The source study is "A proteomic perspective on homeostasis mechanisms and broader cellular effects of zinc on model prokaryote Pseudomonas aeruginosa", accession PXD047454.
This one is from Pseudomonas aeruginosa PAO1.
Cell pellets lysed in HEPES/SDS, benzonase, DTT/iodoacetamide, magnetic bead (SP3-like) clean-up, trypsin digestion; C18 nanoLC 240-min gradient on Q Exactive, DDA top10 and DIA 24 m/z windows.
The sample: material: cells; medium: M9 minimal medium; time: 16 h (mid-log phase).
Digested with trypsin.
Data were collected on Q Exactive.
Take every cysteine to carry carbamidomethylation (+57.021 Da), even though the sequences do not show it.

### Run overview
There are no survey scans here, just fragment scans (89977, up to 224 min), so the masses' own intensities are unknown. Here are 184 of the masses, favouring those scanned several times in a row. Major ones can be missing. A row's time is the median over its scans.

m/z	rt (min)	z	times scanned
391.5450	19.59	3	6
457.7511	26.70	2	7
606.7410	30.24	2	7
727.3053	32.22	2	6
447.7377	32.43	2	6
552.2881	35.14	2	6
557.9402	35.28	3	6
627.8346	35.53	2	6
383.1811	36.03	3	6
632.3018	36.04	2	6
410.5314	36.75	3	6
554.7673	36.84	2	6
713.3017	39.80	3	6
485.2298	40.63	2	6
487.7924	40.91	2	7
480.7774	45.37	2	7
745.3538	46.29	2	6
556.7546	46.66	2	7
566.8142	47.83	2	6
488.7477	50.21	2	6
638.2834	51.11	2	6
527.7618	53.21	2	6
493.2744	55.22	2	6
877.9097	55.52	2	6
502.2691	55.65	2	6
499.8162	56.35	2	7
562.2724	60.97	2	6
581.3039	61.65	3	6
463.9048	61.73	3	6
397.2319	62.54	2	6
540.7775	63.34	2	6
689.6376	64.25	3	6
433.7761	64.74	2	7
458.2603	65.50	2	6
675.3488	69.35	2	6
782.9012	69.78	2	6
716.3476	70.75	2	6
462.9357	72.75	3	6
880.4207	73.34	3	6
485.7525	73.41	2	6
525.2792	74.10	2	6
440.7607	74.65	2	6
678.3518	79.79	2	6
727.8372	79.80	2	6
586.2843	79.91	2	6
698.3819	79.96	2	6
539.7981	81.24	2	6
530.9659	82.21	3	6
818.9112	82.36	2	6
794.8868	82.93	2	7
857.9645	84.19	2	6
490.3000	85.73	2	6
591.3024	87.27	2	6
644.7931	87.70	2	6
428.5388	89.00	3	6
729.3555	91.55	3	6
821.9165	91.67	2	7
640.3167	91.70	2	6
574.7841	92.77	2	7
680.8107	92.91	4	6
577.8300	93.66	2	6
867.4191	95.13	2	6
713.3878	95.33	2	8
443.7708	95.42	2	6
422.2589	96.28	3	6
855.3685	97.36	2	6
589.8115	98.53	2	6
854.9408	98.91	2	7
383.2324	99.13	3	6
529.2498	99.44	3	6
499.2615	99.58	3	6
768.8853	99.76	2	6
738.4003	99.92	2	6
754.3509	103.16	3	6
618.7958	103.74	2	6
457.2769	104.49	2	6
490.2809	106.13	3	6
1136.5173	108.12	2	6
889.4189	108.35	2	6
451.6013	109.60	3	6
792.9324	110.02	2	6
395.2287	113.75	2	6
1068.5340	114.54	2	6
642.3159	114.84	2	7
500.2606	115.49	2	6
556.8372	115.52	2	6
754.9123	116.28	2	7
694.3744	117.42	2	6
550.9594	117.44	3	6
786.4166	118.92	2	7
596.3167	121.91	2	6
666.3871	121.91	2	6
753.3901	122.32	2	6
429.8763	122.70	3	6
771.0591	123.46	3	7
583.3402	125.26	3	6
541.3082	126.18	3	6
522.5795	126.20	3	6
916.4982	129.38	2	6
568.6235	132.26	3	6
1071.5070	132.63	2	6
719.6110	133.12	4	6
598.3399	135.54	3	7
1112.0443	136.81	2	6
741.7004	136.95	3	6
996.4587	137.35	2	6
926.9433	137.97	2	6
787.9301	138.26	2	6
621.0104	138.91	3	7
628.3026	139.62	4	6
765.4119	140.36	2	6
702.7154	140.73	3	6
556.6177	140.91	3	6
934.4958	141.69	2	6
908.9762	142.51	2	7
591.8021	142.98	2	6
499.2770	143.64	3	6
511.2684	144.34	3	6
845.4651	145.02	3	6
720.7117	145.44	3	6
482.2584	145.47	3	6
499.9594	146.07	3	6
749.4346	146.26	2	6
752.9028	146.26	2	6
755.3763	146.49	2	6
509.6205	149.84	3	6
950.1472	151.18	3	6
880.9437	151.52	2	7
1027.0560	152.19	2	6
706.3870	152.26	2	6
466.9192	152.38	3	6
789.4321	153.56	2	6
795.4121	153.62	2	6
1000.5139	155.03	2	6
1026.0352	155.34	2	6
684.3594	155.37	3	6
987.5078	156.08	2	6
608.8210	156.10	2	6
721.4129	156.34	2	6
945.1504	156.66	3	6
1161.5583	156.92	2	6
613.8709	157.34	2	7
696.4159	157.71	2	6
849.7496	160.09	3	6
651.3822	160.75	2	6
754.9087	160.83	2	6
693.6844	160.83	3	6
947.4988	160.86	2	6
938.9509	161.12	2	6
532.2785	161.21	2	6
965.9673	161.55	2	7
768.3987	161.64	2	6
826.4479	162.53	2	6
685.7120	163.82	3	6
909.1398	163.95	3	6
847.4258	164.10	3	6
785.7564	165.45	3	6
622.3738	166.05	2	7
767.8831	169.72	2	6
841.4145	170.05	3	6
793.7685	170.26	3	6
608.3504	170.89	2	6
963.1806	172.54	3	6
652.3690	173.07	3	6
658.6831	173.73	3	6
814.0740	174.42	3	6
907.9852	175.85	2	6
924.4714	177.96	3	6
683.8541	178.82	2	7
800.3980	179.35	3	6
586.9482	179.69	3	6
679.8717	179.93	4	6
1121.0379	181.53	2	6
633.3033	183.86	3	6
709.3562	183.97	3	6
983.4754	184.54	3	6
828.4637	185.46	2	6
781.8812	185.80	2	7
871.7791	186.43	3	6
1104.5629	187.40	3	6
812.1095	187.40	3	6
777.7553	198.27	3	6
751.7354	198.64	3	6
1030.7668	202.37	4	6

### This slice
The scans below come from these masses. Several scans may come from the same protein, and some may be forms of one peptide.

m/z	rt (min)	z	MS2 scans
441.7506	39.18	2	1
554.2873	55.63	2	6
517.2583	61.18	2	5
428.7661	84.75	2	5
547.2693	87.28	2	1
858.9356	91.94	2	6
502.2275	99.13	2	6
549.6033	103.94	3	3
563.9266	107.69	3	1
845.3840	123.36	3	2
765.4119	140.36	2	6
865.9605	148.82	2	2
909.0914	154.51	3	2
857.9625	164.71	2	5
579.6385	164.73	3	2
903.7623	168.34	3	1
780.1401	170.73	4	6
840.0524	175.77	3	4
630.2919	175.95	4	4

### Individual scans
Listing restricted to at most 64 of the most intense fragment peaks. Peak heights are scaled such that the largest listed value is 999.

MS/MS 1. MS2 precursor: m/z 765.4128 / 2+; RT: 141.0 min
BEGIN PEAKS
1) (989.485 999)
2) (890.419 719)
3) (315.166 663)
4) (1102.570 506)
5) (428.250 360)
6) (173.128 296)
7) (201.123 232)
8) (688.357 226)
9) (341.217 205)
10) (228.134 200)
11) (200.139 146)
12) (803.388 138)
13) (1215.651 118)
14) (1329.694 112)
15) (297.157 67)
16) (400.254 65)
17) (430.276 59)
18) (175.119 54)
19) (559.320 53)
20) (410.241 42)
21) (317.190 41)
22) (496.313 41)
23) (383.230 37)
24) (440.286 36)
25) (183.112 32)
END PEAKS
Peak assignments:
- 989.485: y9
- 890.419: y8
- 315.166: b3
- 1102.570: y10
- 428.250: b4
- 173.128: a2
- 201.123: b2
- 688.357: y6
- 341.217: internal-INL
- 228.134: internal-IN
- 200.139: internal-IN-CO
- 803.388: y7
- 1215.651: y11
- 1329.694: y12
- 297.157: b3-H2O
- 400.254: a4
- 430.276: y4
- 175.119: y1
- 559.320: y5
- 410.241: b4-H2O
- 317.190: y3
- 440.286: internal-NLLV
- 183.112: b2-H2O
ID: SINLLVSDEELAAR (confidence 0.99)
Protein: Dihydroxy-acid dehydratase (ilvD, Q9I6E0)

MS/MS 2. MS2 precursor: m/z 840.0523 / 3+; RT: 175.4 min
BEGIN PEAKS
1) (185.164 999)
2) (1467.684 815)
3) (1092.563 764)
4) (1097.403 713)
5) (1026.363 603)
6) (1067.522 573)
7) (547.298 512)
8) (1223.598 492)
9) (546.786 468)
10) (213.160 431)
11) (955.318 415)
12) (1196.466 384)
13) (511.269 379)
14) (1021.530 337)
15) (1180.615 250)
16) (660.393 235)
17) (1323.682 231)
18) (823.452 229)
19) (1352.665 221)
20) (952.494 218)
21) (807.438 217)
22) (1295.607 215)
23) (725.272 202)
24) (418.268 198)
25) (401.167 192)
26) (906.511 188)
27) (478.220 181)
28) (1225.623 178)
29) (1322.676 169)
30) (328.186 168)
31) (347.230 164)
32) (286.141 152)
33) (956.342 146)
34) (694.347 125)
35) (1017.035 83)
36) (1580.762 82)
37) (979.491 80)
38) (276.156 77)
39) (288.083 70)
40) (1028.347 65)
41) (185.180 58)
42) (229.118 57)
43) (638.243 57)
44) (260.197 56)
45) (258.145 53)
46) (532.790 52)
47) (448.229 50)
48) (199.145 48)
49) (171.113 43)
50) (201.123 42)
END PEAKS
Peak assignments:
- 185.164: internal-LV-CO
- 1092.563: b11
- 1097.403: y10
- 1026.363: y9
- 1223.598: b12
- 546.786: b11++
- 213.160: internal-LV
- 955.318: y8
- 1196.466: y11
- 511.269: b10++
- 1021.530: b10
- 1323.682: b13 iso1
- 807.438: b8
- 725.272: y6
- 906.511: b9
- 478.220: y4
- 1322.676: b13
- 328.186: internal-DLV
- 286.141: internal-GLD
- 694.347: b7
- 276.156: y2
- 229.118: internal-LD
- 638.243: y5
- 258.145: y2-H2O
- 448.229: b5-H2O
- 199.145: internal-VV
- 171.113: internal-GL
- 201.123: internal-LD-CO
ID: LASHGLDLVDAMVVAADDSCSDEK (confidence 0.99)
Protein: Dihydroxy-acid dehydratase (ilvD, Q9I6E0)

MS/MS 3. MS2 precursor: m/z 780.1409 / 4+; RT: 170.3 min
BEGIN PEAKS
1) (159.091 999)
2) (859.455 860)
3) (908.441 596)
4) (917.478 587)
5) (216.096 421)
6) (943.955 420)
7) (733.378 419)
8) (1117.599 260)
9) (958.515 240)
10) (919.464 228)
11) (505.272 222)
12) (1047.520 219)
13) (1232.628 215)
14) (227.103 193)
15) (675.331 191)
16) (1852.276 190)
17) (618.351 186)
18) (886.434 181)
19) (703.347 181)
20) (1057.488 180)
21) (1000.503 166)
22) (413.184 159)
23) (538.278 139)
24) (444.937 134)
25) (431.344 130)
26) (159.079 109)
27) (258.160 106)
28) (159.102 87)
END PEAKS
Peak assignments:
- 159.091: imm. W
- 908.441: b18++
- 943.955: b19++
- 733.378: y6
- 919.464: y7
- 505.272: y4
- 1047.520: y8
- 618.351: y5
- 1000.503: b20++
- 258.160: y2-H2O
ID: GGLLHTDVPTVHSPSMADAIAQWDITQTR (confidence 0.90)
Protein: Dihydroxy-acid dehydratase (ilvD, Q9I6E0)

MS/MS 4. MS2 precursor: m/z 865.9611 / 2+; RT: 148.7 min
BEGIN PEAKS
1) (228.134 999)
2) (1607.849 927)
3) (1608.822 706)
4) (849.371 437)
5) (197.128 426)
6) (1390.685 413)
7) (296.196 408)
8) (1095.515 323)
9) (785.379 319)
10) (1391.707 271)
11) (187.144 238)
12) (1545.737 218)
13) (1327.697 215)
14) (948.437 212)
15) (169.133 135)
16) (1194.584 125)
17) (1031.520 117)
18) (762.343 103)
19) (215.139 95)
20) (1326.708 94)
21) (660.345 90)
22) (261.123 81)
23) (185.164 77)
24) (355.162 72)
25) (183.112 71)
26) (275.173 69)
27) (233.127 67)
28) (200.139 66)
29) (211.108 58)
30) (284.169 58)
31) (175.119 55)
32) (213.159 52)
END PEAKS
Peak assignments:
- 228.134: b2
- 849.371: y9
- 1390.685: y14
- 296.196: internal-PVV
- 1095.515: y11
- 785.379: y9-CH4SO
- 1327.697: b13
- 948.437: y10
- 1194.584: y12
- 762.343: y8
- 1326.708: y14-CH4SO
- 275.173: y3
- 200.139: a2
- 211.108: b2-NH3
ID: LNIPVVFVSGGPM(+15.99)EAGK (confidence 0.99)
Protein: Dihydroxy-acid dehydratase (ilvD, Q9I6E0)

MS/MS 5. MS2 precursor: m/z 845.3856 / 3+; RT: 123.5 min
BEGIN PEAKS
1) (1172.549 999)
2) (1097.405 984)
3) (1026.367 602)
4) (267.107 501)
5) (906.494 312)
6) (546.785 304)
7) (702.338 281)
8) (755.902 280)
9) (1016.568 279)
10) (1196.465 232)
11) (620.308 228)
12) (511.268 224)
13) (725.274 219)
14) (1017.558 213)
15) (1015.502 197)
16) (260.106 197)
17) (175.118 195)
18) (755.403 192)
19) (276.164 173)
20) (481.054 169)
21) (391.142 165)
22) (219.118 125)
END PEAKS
Compared with scan 2, the neutral mass is about 16.00 Da heavier. Recurring here: that scan's b9, b10++, b11++, y6, y9, y10 and y11.
Peak assignments:
- 1097.405: y10
- 1026.367: y9
- 906.494: b9
- 546.785: b11++
- 1196.465: y11
- 620.308: b12++
- 511.268: b10++
- 725.274: y6
ID: LASHGLDLVDAM(+15.99)VVAADDSCSDEK (confidence 0.90)
Protein: Dihydroxy-acid dehydratase (ilvD, Q9I6E0)

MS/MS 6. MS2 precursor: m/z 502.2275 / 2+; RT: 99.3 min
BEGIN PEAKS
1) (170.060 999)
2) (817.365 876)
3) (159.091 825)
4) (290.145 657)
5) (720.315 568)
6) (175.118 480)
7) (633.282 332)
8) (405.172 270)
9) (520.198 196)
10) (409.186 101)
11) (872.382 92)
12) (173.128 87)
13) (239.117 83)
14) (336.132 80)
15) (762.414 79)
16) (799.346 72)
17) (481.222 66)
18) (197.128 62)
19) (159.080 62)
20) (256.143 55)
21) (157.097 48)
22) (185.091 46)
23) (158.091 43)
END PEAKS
Peak assignments:
- 817.365: y7
- 159.091: imm. W
- 290.145: y2
- 720.315: y6
- 175.118: y1
- 633.282: y5
- 405.172: y3
- 520.198: y4
- 409.186: y7++
- 256.143: a2
- 157.097: internal-PS-CO
- 185.091: internal-PS
- 158.091: y1-NH3
ID: WPSLDDDR (confidence 0.99)
Protein: Dihydroxy-acid dehydratase (ilvD, Q9I6E0)

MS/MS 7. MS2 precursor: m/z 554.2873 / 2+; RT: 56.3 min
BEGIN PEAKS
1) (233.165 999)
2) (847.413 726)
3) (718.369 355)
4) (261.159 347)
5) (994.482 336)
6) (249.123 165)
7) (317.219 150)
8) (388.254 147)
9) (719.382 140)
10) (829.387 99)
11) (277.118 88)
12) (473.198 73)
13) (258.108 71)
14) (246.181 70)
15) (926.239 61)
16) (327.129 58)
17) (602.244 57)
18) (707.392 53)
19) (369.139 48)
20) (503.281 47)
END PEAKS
Peak assignments:
- 233.165: a2
- 847.413: y8
- 718.369: y7
- 261.159: b2
- 994.482: y9
- 249.123: internal-FE-CO
- 317.219: y3
- 388.254: y4
- 277.118: internal-FE
- 258.108: internal-DAA
- 246.181: y2
- 503.281: y5
ID: IFESQDAAVK (confidence 0.99)
Protein: Dihydroxy-acid dehydratase (ilvD, Q9I6E0)

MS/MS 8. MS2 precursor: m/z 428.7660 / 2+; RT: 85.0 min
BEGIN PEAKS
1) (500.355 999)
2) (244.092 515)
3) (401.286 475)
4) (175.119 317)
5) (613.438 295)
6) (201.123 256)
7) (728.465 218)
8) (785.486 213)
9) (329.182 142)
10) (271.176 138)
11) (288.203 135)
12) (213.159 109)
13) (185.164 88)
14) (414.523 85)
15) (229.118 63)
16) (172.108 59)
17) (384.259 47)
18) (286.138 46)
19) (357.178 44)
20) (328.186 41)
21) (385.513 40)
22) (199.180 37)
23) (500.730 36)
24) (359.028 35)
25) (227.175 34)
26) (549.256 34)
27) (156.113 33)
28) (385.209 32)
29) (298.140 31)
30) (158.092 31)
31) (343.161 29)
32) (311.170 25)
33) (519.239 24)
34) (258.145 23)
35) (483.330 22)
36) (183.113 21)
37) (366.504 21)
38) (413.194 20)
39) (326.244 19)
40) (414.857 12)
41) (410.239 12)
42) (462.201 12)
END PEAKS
Peak assignments:
- 500.355: y4
- 244.092: b3
- 401.286: y3
- 175.119: y1
- 613.438: y5
- 201.123: internal-DI-CO
- 728.465: y6
- 785.486: y7
- 329.182: a4
- 271.176: y2-NH3
- 288.203: y2
- 213.159: internal-IV
- 185.164: internal-IV-CO
- 229.118: internal-DI
- 384.259: y3-NH3
- 286.138: internal-GDI
- 357.178: b4
- 328.186: internal-DIV
- 199.180: internal-II-CO
- 227.175: internal-II
- 385.209: internal-GDIV
- 158.092: y1-NH3
- 483.330: y4-NH3
- 326.244: internal-IVI
ID: AGDIVIIR (confidence 0.99)
Protein: Dihydroxy-acid dehydratase (ilvD, Q9I6E0)

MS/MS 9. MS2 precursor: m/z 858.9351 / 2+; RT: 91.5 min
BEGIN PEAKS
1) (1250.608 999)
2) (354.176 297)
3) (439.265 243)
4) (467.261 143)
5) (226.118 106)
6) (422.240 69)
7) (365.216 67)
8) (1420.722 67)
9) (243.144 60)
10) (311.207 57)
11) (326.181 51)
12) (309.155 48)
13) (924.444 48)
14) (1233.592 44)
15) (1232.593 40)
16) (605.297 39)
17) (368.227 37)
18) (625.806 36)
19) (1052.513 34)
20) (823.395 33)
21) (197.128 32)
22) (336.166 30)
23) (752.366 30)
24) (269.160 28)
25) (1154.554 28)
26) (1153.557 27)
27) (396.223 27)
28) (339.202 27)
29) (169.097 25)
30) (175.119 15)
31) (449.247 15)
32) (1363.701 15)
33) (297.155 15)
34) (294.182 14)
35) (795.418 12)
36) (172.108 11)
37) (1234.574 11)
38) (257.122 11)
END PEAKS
Peak assignments:
- 1250.608: y11
- 354.176: b5
- 439.265: a6
- 467.261: b6
- 226.118: b3
- 1420.722: y13
- 326.181: a5
- 924.444: y8
- 1233.592: y11-NH3
- 1232.593: y11-H2O
- 605.297: y5
- 625.806: y11++
- 1052.513: y9
- 823.395: y7
- 336.166: b5-H2O
- 752.366: y6
- 269.160: a4
- 1154.554: y10 iso1
- 1153.557: y10
- 339.202: internal-PAGI
- 169.097: internal-PA
- 175.119: y1
- 449.247: b6-H2O
- 1363.701: y12
- 297.155: b4
ID: AGPAGIPTQTAFSQNTR (confidence 0.99)
Protein: Dihydroxy-acid dehydratase (ilvD, Q9I6E0)

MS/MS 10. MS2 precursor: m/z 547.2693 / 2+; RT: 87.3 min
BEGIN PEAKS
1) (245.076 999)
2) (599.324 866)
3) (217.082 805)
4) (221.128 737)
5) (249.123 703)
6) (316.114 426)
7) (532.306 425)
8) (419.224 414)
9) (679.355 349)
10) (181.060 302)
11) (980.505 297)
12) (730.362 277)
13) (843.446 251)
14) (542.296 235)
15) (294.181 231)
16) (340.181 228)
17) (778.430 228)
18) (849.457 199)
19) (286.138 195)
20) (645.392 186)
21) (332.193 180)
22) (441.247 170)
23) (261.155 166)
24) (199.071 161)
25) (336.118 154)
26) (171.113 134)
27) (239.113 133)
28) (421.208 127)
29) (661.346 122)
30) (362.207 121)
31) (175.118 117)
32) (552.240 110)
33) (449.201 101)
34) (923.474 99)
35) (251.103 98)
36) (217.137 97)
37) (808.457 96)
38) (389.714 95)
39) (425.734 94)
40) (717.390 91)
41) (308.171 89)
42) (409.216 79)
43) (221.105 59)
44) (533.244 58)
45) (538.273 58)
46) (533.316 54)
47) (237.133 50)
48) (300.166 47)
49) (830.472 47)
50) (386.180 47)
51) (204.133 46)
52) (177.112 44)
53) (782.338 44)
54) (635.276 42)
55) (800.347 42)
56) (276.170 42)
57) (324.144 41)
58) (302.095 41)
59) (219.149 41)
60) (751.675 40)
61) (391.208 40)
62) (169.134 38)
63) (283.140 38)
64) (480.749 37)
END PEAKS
Peak assignments:
- 245.076: b2
- 217.082: a2
- 316.114: b3
- 679.355: y5
- 542.296: y4
- 294.181: y2
- 340.181: y5++
- 778.430: y6
- 849.457: y7
- 441.247: y3
- 661.346: y5-H2O
- 552.240: b5
- 389.714: y6++
- 308.171: internal-AVH
- 409.216: internal-AVHT
- 386.180: internal-HTF
- 782.338: b7-H2O
- 635.276: b6-H2O
- 800.347: b7
- 276.170: y2-H2O
- 480.749: y8-H2O++
ID: DEAVHTFFK (confidence 0.99)
Protein: Dihydroxy-acid dehydratase (ilvD, Q9I6E0)
Another precursor seems to contribute: IGDYIISAGGK, 2+, precursor 547.30. Ions: b2 171.113, y2 204.133, y3 261.155, b3 286.138, y4 332.193, y5 419.224, b4 449.201, y6 532.306, y7 645.392, y8 808.457, y10 980.505

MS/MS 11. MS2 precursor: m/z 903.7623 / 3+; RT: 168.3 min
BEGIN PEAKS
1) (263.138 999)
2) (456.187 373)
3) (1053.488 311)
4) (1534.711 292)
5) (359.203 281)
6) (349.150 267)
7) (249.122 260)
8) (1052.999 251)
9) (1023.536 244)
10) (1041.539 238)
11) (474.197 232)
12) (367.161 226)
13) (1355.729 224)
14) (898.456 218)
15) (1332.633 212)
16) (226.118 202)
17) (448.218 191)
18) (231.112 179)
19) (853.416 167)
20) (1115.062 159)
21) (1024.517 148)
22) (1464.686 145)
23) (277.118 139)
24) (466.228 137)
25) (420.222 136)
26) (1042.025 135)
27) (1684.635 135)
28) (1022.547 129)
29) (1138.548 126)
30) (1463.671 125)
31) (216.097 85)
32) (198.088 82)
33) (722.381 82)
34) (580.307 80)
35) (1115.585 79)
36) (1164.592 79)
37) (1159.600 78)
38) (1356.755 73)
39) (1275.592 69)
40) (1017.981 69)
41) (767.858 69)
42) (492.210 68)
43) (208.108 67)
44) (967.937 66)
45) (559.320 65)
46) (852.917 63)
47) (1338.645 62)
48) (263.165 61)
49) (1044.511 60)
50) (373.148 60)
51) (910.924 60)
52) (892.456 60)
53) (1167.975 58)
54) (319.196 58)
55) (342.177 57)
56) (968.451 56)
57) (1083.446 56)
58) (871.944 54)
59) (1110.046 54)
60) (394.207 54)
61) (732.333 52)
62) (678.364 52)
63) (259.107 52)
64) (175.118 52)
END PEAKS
Peak assignments:
- 1534.711: y14
- 359.203: y3
- 249.122: a2
- 1052.999: y20++
- 1023.536: y9
- 474.197: b4-H2O
- 1332.633: y12
- 1464.686: y13 iso1
- 277.118: b2
- 1138.548: y10
- 1463.671: y13
- 722.381: y6
- 1275.592: y11
- 767.858: y14++
- 492.210: b4
- 967.937: y18++
- 559.320: y5
- 852.917: y16++
- 373.148: b3-H2O
- 342.177: y3-NH3
- 732.333: y13++
- 259.107: b2-H2O
- 175.118: y1
ID: EFNTIAVDDGIAMGHDGMLYSLPSR (confidence 0.98)
Protein: Dihydroxy-acid dehydratase (ilvD, Q9I6E0)
Another precursor seems to contribute: QPGTVFPLESNGEPVHDFASLGLTAK, 3+, precursor 904.46. Ions: b2 226.118, y3 319.196, y10 1022.547, y11 1159.600, y13 1355.729

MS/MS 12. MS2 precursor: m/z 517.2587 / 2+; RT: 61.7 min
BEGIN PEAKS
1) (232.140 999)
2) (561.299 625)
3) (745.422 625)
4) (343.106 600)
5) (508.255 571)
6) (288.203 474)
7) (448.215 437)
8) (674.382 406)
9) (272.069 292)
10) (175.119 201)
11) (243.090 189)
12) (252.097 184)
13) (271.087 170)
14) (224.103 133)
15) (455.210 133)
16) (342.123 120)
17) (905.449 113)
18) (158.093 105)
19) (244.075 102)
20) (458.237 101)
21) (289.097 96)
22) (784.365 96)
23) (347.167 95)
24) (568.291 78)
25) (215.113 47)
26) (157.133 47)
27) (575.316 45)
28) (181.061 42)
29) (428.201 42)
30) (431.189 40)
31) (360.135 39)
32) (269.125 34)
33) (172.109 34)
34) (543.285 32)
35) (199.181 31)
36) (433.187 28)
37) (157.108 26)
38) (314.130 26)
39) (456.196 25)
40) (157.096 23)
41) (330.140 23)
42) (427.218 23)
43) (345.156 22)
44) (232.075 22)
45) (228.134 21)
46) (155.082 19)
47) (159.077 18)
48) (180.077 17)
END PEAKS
Peak assignments:
- 232.140: y2
- 561.299: y5
- 745.422: y7
- 343.106: b3-NH3
- 508.255: precursor-H2O++
- 448.215: y4
- 674.382: y6
- 272.069: b2-NH3
- 175.119: y1
- 271.087: b2-H2O
- 455.210: b4-H2O
- 342.123: b3-H2O
- 905.449: y8
- 158.093: y1-NH3
- 289.097: b2
- 784.365: b7-H2O
- 347.167: y3
- 568.291: b5-H2O
- 215.113: y2-NH3
- 431.189: y4-NH3
- 360.135: b3
- 543.285: y5-H2O
- 157.108: y1-H2O
- 456.196: b4-NH3
- 330.140: y3-NH3
- 345.156: internal-CAL
- 232.075: internal-CA
ID: QCALLTDGR (confidence 0.99)
Protein: Dihydroxy-acid dehydratase (ilvD, Q9I6E0)

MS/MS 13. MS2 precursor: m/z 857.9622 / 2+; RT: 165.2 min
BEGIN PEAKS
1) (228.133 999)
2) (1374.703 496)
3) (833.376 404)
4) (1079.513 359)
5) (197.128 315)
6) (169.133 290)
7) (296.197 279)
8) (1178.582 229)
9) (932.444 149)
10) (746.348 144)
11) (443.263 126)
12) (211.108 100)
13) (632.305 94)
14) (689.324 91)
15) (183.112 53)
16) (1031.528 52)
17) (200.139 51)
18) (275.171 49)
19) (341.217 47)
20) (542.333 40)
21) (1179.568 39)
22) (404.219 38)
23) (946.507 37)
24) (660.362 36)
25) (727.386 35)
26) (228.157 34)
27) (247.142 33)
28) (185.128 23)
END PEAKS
Relative to scan 4, the neutral mass is about 16.00 Da lighter. The peaks in common include scan 4's b2 and y3. Moved by the same mass: scan 4's y8 to 746.348, y9 to 833.376, y10 to 932.444, y11 to 1079.513, y12 to 1178.582.
Peak assignments:
- 228.133: b2
- 1374.703: y14
- 833.376: y9
- 1079.513: y11
- 197.128: internal-PV
- 169.133: internal-PV-CO
- 296.197: internal-PVV
- 1178.582: y12
- 932.444: y10
- 746.348: y8
- 443.263: internal-PVVF
- 211.108: b2-NH3
- 632.305: y6
- 689.324: y7
- 200.139: a2
- 275.171: y3
- 341.217: b3
- 542.333: internal-PVVFV
- 247.142: internal-VF
ID: LNIPVVFVSGGPMEAGK (confidence 0.99)
Protein: Dihydroxy-acid dehydratase (ilvD, Q9I6E0)

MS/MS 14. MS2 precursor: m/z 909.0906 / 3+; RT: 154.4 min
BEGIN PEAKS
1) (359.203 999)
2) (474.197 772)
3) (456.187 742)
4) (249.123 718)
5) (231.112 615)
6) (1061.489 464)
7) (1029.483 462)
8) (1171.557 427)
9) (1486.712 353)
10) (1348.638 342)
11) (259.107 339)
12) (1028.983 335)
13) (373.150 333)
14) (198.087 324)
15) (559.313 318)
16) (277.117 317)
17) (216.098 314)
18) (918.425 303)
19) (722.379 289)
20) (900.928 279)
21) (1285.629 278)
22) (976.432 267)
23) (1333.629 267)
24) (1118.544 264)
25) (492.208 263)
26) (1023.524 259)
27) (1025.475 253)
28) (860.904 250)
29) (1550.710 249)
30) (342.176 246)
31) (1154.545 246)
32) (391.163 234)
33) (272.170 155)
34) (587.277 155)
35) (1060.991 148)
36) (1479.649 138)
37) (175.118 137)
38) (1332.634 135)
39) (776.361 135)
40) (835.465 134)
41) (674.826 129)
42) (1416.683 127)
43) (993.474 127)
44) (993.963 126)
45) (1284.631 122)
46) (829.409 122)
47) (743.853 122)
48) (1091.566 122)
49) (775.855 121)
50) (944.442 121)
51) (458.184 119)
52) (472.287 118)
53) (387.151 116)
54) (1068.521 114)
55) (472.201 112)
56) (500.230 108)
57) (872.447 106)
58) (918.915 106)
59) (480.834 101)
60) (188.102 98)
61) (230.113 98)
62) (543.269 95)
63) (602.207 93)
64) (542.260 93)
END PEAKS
Relative to scan 11, this peptide measures about 15.98 Da heavier. Shared peaks include that scan's b2, b4, y1, y3, y5 and y6. Shifted by that mass, divided by the ion's charge: scan 11's y10 to 1154.545, y12 to 1348.638, y13 to 1479.649, y14 to 1550.710, y14++ to 775.855.
Peak assignments:
- 359.203: y3
- 474.197: b4-H2O
- 249.123: a2
- 1029.483: y20-CH4SO++ iso1
- 1486.712: y14-CH4SO
- 1348.638: y12
- 259.107: b2-H2O
- 1028.983: y20-CH4SO++
- 373.150: b3-H2O
- 198.087: internal-NT-H2O
- 559.313: y5
- 277.117: b2
- 216.098: internal-NT
- 918.425: y17++
- 722.379: y6
- 492.208: b4
- 1025.475: y19++
- 860.904: y16++
- 1550.710: y14
- 342.176: y3-NH3
- 1154.545: y10
- 391.163: b3
- 587.277: b5-H2O
- 1060.991: y20++
- 1479.649: y13
- 175.118: y1
- 776.361: y14++ iso1
- 835.465: y7
- 674.826: y12++
- 993.474: y19-CH4SO++
- 1284.631: y12-CH4SO
- 743.853: y14-CH4SO++
- 775.855: y14++
- 472.287: y4
- 387.151: internal-VDDG
- 188.102: internal-NT-CO
ID: EFNTIAVDDGIAMGHDGM(+15.99)LYSLPSR (confidence 0.80); or EFNTIAVDDGIAM(+15.99)GHDGMLYSLPSR (confidence 0.20)
Protein: Dihydroxy-acid dehydratase (ilvD, Q9I6E0)

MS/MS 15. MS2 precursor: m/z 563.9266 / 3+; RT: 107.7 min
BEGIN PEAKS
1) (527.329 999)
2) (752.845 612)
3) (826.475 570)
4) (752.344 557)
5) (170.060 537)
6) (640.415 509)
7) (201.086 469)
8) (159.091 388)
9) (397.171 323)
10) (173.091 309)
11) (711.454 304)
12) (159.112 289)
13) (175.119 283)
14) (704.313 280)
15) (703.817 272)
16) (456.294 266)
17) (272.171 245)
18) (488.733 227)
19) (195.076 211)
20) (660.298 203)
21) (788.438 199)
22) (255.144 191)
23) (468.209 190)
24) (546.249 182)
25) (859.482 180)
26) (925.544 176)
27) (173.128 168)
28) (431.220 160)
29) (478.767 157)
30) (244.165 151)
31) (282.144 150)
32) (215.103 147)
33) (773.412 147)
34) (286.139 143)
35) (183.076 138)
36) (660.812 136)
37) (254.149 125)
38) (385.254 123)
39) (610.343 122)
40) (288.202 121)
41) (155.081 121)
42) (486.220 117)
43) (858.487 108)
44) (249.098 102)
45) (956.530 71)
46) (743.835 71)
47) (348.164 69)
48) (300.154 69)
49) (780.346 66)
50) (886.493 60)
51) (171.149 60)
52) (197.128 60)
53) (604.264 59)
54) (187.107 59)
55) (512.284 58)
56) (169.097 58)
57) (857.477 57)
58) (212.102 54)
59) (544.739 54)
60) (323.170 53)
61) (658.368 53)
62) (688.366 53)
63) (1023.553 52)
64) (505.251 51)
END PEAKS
Peak assignments:
- 752.845: y13++ iso1
- 752.344: y13++
- 159.091: imm. W
- 175.119: y1
- 704.313: y12++ iso1
- 703.817: y12++
- 488.733: y8++
- 660.298: y11++
- 546.249: y9++
- 431.220: y7++
- 288.202: y2
- 743.835: y13-NH3++
- 505.251: y4
ID: WPSLDDDRAEGCIR (confidence 0.99)
Protein: Dihydroxy-acid dehydratase (ilvD, Q9I6E0)

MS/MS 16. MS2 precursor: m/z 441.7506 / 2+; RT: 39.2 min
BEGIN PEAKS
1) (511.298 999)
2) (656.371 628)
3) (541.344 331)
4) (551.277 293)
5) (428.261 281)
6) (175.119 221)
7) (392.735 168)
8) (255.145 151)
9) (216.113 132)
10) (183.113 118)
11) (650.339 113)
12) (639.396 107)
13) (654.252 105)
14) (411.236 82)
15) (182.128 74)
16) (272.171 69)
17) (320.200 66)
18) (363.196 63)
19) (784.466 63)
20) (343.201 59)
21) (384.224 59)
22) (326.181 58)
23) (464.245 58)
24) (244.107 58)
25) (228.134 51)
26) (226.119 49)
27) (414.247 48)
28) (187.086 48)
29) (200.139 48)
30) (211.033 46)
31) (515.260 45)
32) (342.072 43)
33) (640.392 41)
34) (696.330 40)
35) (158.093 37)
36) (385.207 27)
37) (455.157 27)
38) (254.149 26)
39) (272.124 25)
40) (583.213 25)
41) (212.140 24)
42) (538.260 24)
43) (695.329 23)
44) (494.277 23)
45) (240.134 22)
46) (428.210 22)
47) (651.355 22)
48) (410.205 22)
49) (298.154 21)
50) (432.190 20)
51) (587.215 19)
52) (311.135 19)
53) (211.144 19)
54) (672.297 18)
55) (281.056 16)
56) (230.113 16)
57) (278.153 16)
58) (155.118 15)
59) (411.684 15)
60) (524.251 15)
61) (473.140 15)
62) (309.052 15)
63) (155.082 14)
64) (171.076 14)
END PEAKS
Peak assignments:
- 511.298: y5
- 175.119: y1
- 255.145: y2-NH3
- 216.113: a2
- 639.396: y6
- 272.171: y2
- 320.200: y6++
- 326.181: y3-NH3
- 244.107: b2
- 414.247: y4
- 158.093: y1-NH3
- 494.277: y5-NH3
- 240.134: internal-PAA
ID: GWKPAAPR (confidence 0.99)
Protein: Dihydroxy-acid dehydratase (ilvD, Q9I6E0)
Another precursor seems to contribute: VKDLPGVR, 2+, precursor 442.27. Ions: y4 428.261, y5 541.344, y6 656.371, y7 784.466

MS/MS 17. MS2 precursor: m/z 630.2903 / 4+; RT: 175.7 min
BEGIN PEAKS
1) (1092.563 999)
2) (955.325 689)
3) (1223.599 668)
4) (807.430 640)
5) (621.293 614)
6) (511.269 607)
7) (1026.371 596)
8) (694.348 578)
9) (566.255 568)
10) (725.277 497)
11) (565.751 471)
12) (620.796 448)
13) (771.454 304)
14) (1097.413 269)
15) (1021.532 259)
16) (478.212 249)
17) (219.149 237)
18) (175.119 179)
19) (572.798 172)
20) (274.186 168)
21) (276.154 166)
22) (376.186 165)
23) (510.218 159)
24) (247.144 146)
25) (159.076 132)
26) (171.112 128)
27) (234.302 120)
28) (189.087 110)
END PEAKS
Same neutral mass as scan 2, at another charge and at about the same time. Shared peaks include that scan's b11, b12, y2, y4, y6, y8, y9 and y10.
Peak assignments:
- 1092.563: b11
- 955.325: y8
- 1223.599: b12
- 807.430: b8
- 511.269: b10++
- 1026.371: y9
- 694.348: b7
- 725.277: y6
- 1097.413: y10
- 1021.532: b10
- 478.212: y4
- 276.154: y2
- 159.076: internal-AS
- 171.112: internal-GL
ID: LASHGLDLVDAMVVAADDSCSDEK (confidence 0.90)
Protein: Dihydroxy-acid dehydratase (ilvD, Q9I6E0)

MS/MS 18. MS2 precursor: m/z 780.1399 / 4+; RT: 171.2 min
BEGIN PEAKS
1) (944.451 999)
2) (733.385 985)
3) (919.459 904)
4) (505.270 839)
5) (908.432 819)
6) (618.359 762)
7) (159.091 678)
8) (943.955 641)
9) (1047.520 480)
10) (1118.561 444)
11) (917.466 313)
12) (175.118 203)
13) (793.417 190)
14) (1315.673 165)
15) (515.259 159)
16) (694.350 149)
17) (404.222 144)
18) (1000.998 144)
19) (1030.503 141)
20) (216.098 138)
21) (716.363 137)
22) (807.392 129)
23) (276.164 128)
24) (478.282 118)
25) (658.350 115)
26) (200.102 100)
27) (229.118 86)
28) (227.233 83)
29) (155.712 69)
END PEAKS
Same precursor as scan 3. The peaks in common include scan 3's b18++, b19++, y4, y5, y6, y7 and y8.
Peak assignments:
- 944.451: b19++ iso1
- 733.385: y6
- 919.459: y7
- 505.270: y4
- 908.432: b18++
- 618.359: y5
- 159.091: imm. W
- 943.955: b19++
- 1047.520: y8
- 1118.561: y9
- 175.118: y1
- 793.417: b8
- 515.259: y8-H2O++
- 694.350: b7
- 404.222: y3
- 1030.503: y8-NH3
- 716.363: y6-NH3
- 276.164: y2
- 478.282: b5
- 200.102: internal-AQ
- 229.118: internal-DI
ID: GGLLHTDVPTVHSPSMADAIAQWDITQTR (confidence 0.99)
Protein: Dihydroxy-acid dehydratase (ilvD, Q9I6E0)

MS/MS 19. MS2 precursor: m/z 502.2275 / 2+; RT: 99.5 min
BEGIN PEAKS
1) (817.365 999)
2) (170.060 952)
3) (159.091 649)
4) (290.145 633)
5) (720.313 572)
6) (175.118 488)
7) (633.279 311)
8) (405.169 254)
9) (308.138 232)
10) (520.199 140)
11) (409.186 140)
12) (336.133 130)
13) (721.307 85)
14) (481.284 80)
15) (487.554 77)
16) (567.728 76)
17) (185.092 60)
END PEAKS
Same precursor as scan 6 and at about the same time. Shared peaks include scan 6's y1, y2, y3, y4, y5, y6, y7 and y7++.
Peak assignments:
- 817.365: y7
- 159.091: imm. W
- 290.145: y2
- 720.313: y6
- 175.118: y1
- 633.279: y5
- 405.169: y3
- 308.138: y5-H2O++
- 520.199: y4
- 409.186: y7++
- 185.092: internal-PS
ID: WPSLDDDR (confidence 0.99)
Protein: Dihydroxy-acid dehydratase (ilvD, Q9I6E0)

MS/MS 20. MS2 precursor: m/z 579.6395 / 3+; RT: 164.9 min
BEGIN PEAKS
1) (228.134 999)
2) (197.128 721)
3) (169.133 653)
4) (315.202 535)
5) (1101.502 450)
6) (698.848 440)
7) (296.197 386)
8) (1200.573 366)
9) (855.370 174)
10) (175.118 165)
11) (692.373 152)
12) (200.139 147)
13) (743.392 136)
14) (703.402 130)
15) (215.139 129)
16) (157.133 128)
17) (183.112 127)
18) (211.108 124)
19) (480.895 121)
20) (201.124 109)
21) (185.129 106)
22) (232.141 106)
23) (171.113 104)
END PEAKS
Peak assignments:
- 228.134: b2
- 197.128: internal-PV
- 169.133: internal-PV-CO
- 1101.502: y11
- 698.848: y14++
- 296.197: internal-PVV
- 1200.573: y12
- 855.370: y9
- 200.139: a2
- 211.108: b2-NH3
ID: LNIPVVFVSGGPMEAGK + a sodium ion in place of a proton (+21.982 Da) (site open) (confidence 0.40)
Protein: Dihydroxy-acid dehydratase (ilvD, Q9I6E0), if the peptide is right

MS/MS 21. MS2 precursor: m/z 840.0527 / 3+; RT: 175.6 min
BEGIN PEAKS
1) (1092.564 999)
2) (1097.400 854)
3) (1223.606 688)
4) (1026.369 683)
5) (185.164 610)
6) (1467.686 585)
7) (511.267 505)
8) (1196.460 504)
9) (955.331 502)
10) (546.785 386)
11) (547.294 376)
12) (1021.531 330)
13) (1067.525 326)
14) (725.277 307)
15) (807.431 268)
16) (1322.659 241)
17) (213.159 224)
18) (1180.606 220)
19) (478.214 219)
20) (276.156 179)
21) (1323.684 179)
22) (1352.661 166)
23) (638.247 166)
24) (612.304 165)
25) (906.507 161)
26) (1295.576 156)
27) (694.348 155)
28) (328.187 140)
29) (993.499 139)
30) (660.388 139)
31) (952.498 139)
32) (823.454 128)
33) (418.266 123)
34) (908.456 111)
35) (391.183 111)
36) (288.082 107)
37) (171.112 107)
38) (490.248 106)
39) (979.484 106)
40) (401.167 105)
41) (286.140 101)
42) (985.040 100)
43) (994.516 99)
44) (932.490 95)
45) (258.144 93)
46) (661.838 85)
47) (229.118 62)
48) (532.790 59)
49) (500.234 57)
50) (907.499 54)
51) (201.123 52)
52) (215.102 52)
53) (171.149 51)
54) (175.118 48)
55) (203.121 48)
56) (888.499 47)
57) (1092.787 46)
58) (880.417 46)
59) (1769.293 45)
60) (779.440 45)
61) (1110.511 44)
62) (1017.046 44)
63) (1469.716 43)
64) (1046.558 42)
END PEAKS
The same precursor as scan 2 and at about the same time. Shared peaks include scan 2's y2, y4, y5, y6, y8, y9, y10 and y11.
Peak assignments:
- 1092.564: b11
- 1097.400: y10
- 1223.606: b12
- 1026.369: y9
- 185.164: internal-LV-CO
- 511.267: b10++
- 1196.460: y11
- 955.331: y8
- 546.785: b11++
- 1021.531: b10
- 725.277: y6
- 807.431: b8
- 1322.659: b13
- 213.159: internal-LV
- 478.214: y4
- 276.156: y2
- 638.247: y5
- 612.304: b12++
- 906.507: b9
- 694.348: b7
- 328.187: internal-DLV
- 391.183: y3
- 171.112: internal-GL
- 286.140: internal-GLD
- 258.144: y2-H2O
- 661.838: b13++
- 229.118: internal-LD
- 201.123: internal-LD-CO
- 215.102: internal-VD
- 888.499: b9-H2O
- 779.440: a8
ID: LASHGLDLVDAMVVAADDSCSDEK (confidence 0.99)
Protein: Dihydroxy-acid dehydratase (ilvD, Q9I6E0)

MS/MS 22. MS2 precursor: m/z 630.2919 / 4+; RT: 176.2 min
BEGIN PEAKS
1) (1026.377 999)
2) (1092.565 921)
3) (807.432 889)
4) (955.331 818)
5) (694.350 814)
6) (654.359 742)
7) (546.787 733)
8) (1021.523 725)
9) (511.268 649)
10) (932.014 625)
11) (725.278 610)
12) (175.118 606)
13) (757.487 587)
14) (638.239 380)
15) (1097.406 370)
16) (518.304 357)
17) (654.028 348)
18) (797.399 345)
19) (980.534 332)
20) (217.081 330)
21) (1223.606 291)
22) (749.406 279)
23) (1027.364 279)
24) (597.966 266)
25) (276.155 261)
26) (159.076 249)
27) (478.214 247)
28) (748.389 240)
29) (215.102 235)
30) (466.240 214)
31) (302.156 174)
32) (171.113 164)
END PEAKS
The same neutral mass as scan 21, in a different charge state. Shared peaks include that scan's b12, y2, y4, y5, y6, y8, y9 and y10.
Peak assignments:
- 1026.377: y9
- 1092.565: b11
- 807.432: b8
- 955.331: y8
- 694.350: b7
- 546.787: b11++
- 1021.523: b10
- 511.268: b10++
- 725.278: y6
- 638.239: y5
- 1097.406: y10
- 1223.606: b12
- 276.155: y2
- 159.076: internal-AS
- 478.214: y4
- 215.102: internal-VD
- 466.240: b5
- 171.113: internal-GL
ID: LASHGLDLVDAMVVAADDSCSDEK (confidence 0.99)
Protein: Dihydroxy-acid dehydratase (ilvD, Q9I6E0)

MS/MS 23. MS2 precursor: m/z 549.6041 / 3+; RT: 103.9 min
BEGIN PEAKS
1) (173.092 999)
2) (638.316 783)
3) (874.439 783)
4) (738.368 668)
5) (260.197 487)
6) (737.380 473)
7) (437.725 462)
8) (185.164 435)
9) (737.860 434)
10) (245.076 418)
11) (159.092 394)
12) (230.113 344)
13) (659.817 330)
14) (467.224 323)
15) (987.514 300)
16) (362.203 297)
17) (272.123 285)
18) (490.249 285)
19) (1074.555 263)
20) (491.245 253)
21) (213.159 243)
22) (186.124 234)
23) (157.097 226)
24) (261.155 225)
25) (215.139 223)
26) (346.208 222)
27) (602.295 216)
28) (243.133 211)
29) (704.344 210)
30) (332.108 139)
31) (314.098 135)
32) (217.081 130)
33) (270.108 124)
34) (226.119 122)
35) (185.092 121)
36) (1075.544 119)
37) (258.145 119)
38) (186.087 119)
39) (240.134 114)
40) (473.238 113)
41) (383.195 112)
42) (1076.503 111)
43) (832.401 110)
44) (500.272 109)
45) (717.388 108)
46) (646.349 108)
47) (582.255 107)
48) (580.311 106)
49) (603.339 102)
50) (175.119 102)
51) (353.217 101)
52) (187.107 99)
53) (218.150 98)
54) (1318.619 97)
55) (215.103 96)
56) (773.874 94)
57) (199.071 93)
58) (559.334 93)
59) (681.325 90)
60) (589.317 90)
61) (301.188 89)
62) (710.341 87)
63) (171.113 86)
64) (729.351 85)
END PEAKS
Peak assignments:
- 173.092: b2
- 638.316: y6
- 874.439: y8
- 738.368: y14++ iso1
- 737.380: y7
- 437.725: y8++
- 737.860: y14++
- 245.076: internal-DE
- 230.113: b3
- 659.817: y12++
- 467.224: internal-ESIH
- 987.514: y9
- 362.203: y4
- 272.123: internal-GVD
- 1074.555: y10
- 491.245: y5
- 157.097: internal-GV
- 602.295: y11++
- 332.108: internal-DES
- 314.098: internal-DES-H2O
- 217.081: internal-ES
- 473.238: y5-H2O
- 187.107: internal-VD-CO
- 218.150: y2
- 1318.619: y12
- 215.103: internal-VD
- 199.071: internal-ES-H2O
- 729.351: y14-NH3++
ID: TAGVDESIHVFEGSAK (confidence 0.99)
Protein: Dihydroxy-acid dehydratase (ilvD, Q9I6E0)

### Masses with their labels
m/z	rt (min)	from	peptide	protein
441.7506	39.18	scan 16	GWKPAAPR	ilvD
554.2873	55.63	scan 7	IFESQDAAVK	ilvD
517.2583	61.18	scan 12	QCALLTDGR	ilvD
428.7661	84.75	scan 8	AGDIVIIR	ilvD
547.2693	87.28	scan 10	DEAVHTFFK	ilvD
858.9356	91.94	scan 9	AGPAGIPTQTAFSQNTR	ilvD
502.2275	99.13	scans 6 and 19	WPSLDDDR	ilvD
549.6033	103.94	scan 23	TAGVDESIHVFEGSAK	ilvD
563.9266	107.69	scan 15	WPSLDDDRAEGCIR	ilvD
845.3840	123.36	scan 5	LASHGLDLVDAM(+15.99)VVAADDSCSDEK	ilvD
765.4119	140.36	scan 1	SINLLVSDEELAAR	ilvD
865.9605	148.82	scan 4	LNIPVVFVSGGPM(+15.99)EAGK	ilvD
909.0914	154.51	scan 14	EFNTIAVDDGIAMGHDGM(+15.99)LYSLPSR (site uncertain)	ilvD
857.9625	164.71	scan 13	LNIPVVFVSGGPMEAGK	ilvD
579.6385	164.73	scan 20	LNIPVVFVSGGPMEAGK with a sodium ion in place of a proton (+21.982 Da) (unlocalised) (only a guess)	ilvD, if the peptide is right
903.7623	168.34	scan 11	EFNTIAVDDGIAMGHDGMLYSLPSR	ilvD
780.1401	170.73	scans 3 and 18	GGLLHTDVPTVHSPSMADAIAQWDITQTR	ilvD
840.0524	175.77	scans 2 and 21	LASHGLDLVDAMVVAADDSCSDEK	ilvD
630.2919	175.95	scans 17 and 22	LASHGLDLVDAMVVAADDSCSDEK	ilvD

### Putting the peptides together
- Scans 1, 2, 3, 4, 5, 6, 7, 8, 9, 10, 11, 12, 13, 14, 15, 16, 17, 18, 19, 21, 22 and 23: 14 peptides of Dihydroxy-acid dehydratase (ilvD, Q9I6E0). These scans cover residues 73-97, 136-152, 155-178, 340-408, 436-461, 470-477, 505-513, 553-566 and 574-581 of its 612 residues. Scan 20 may belong here too.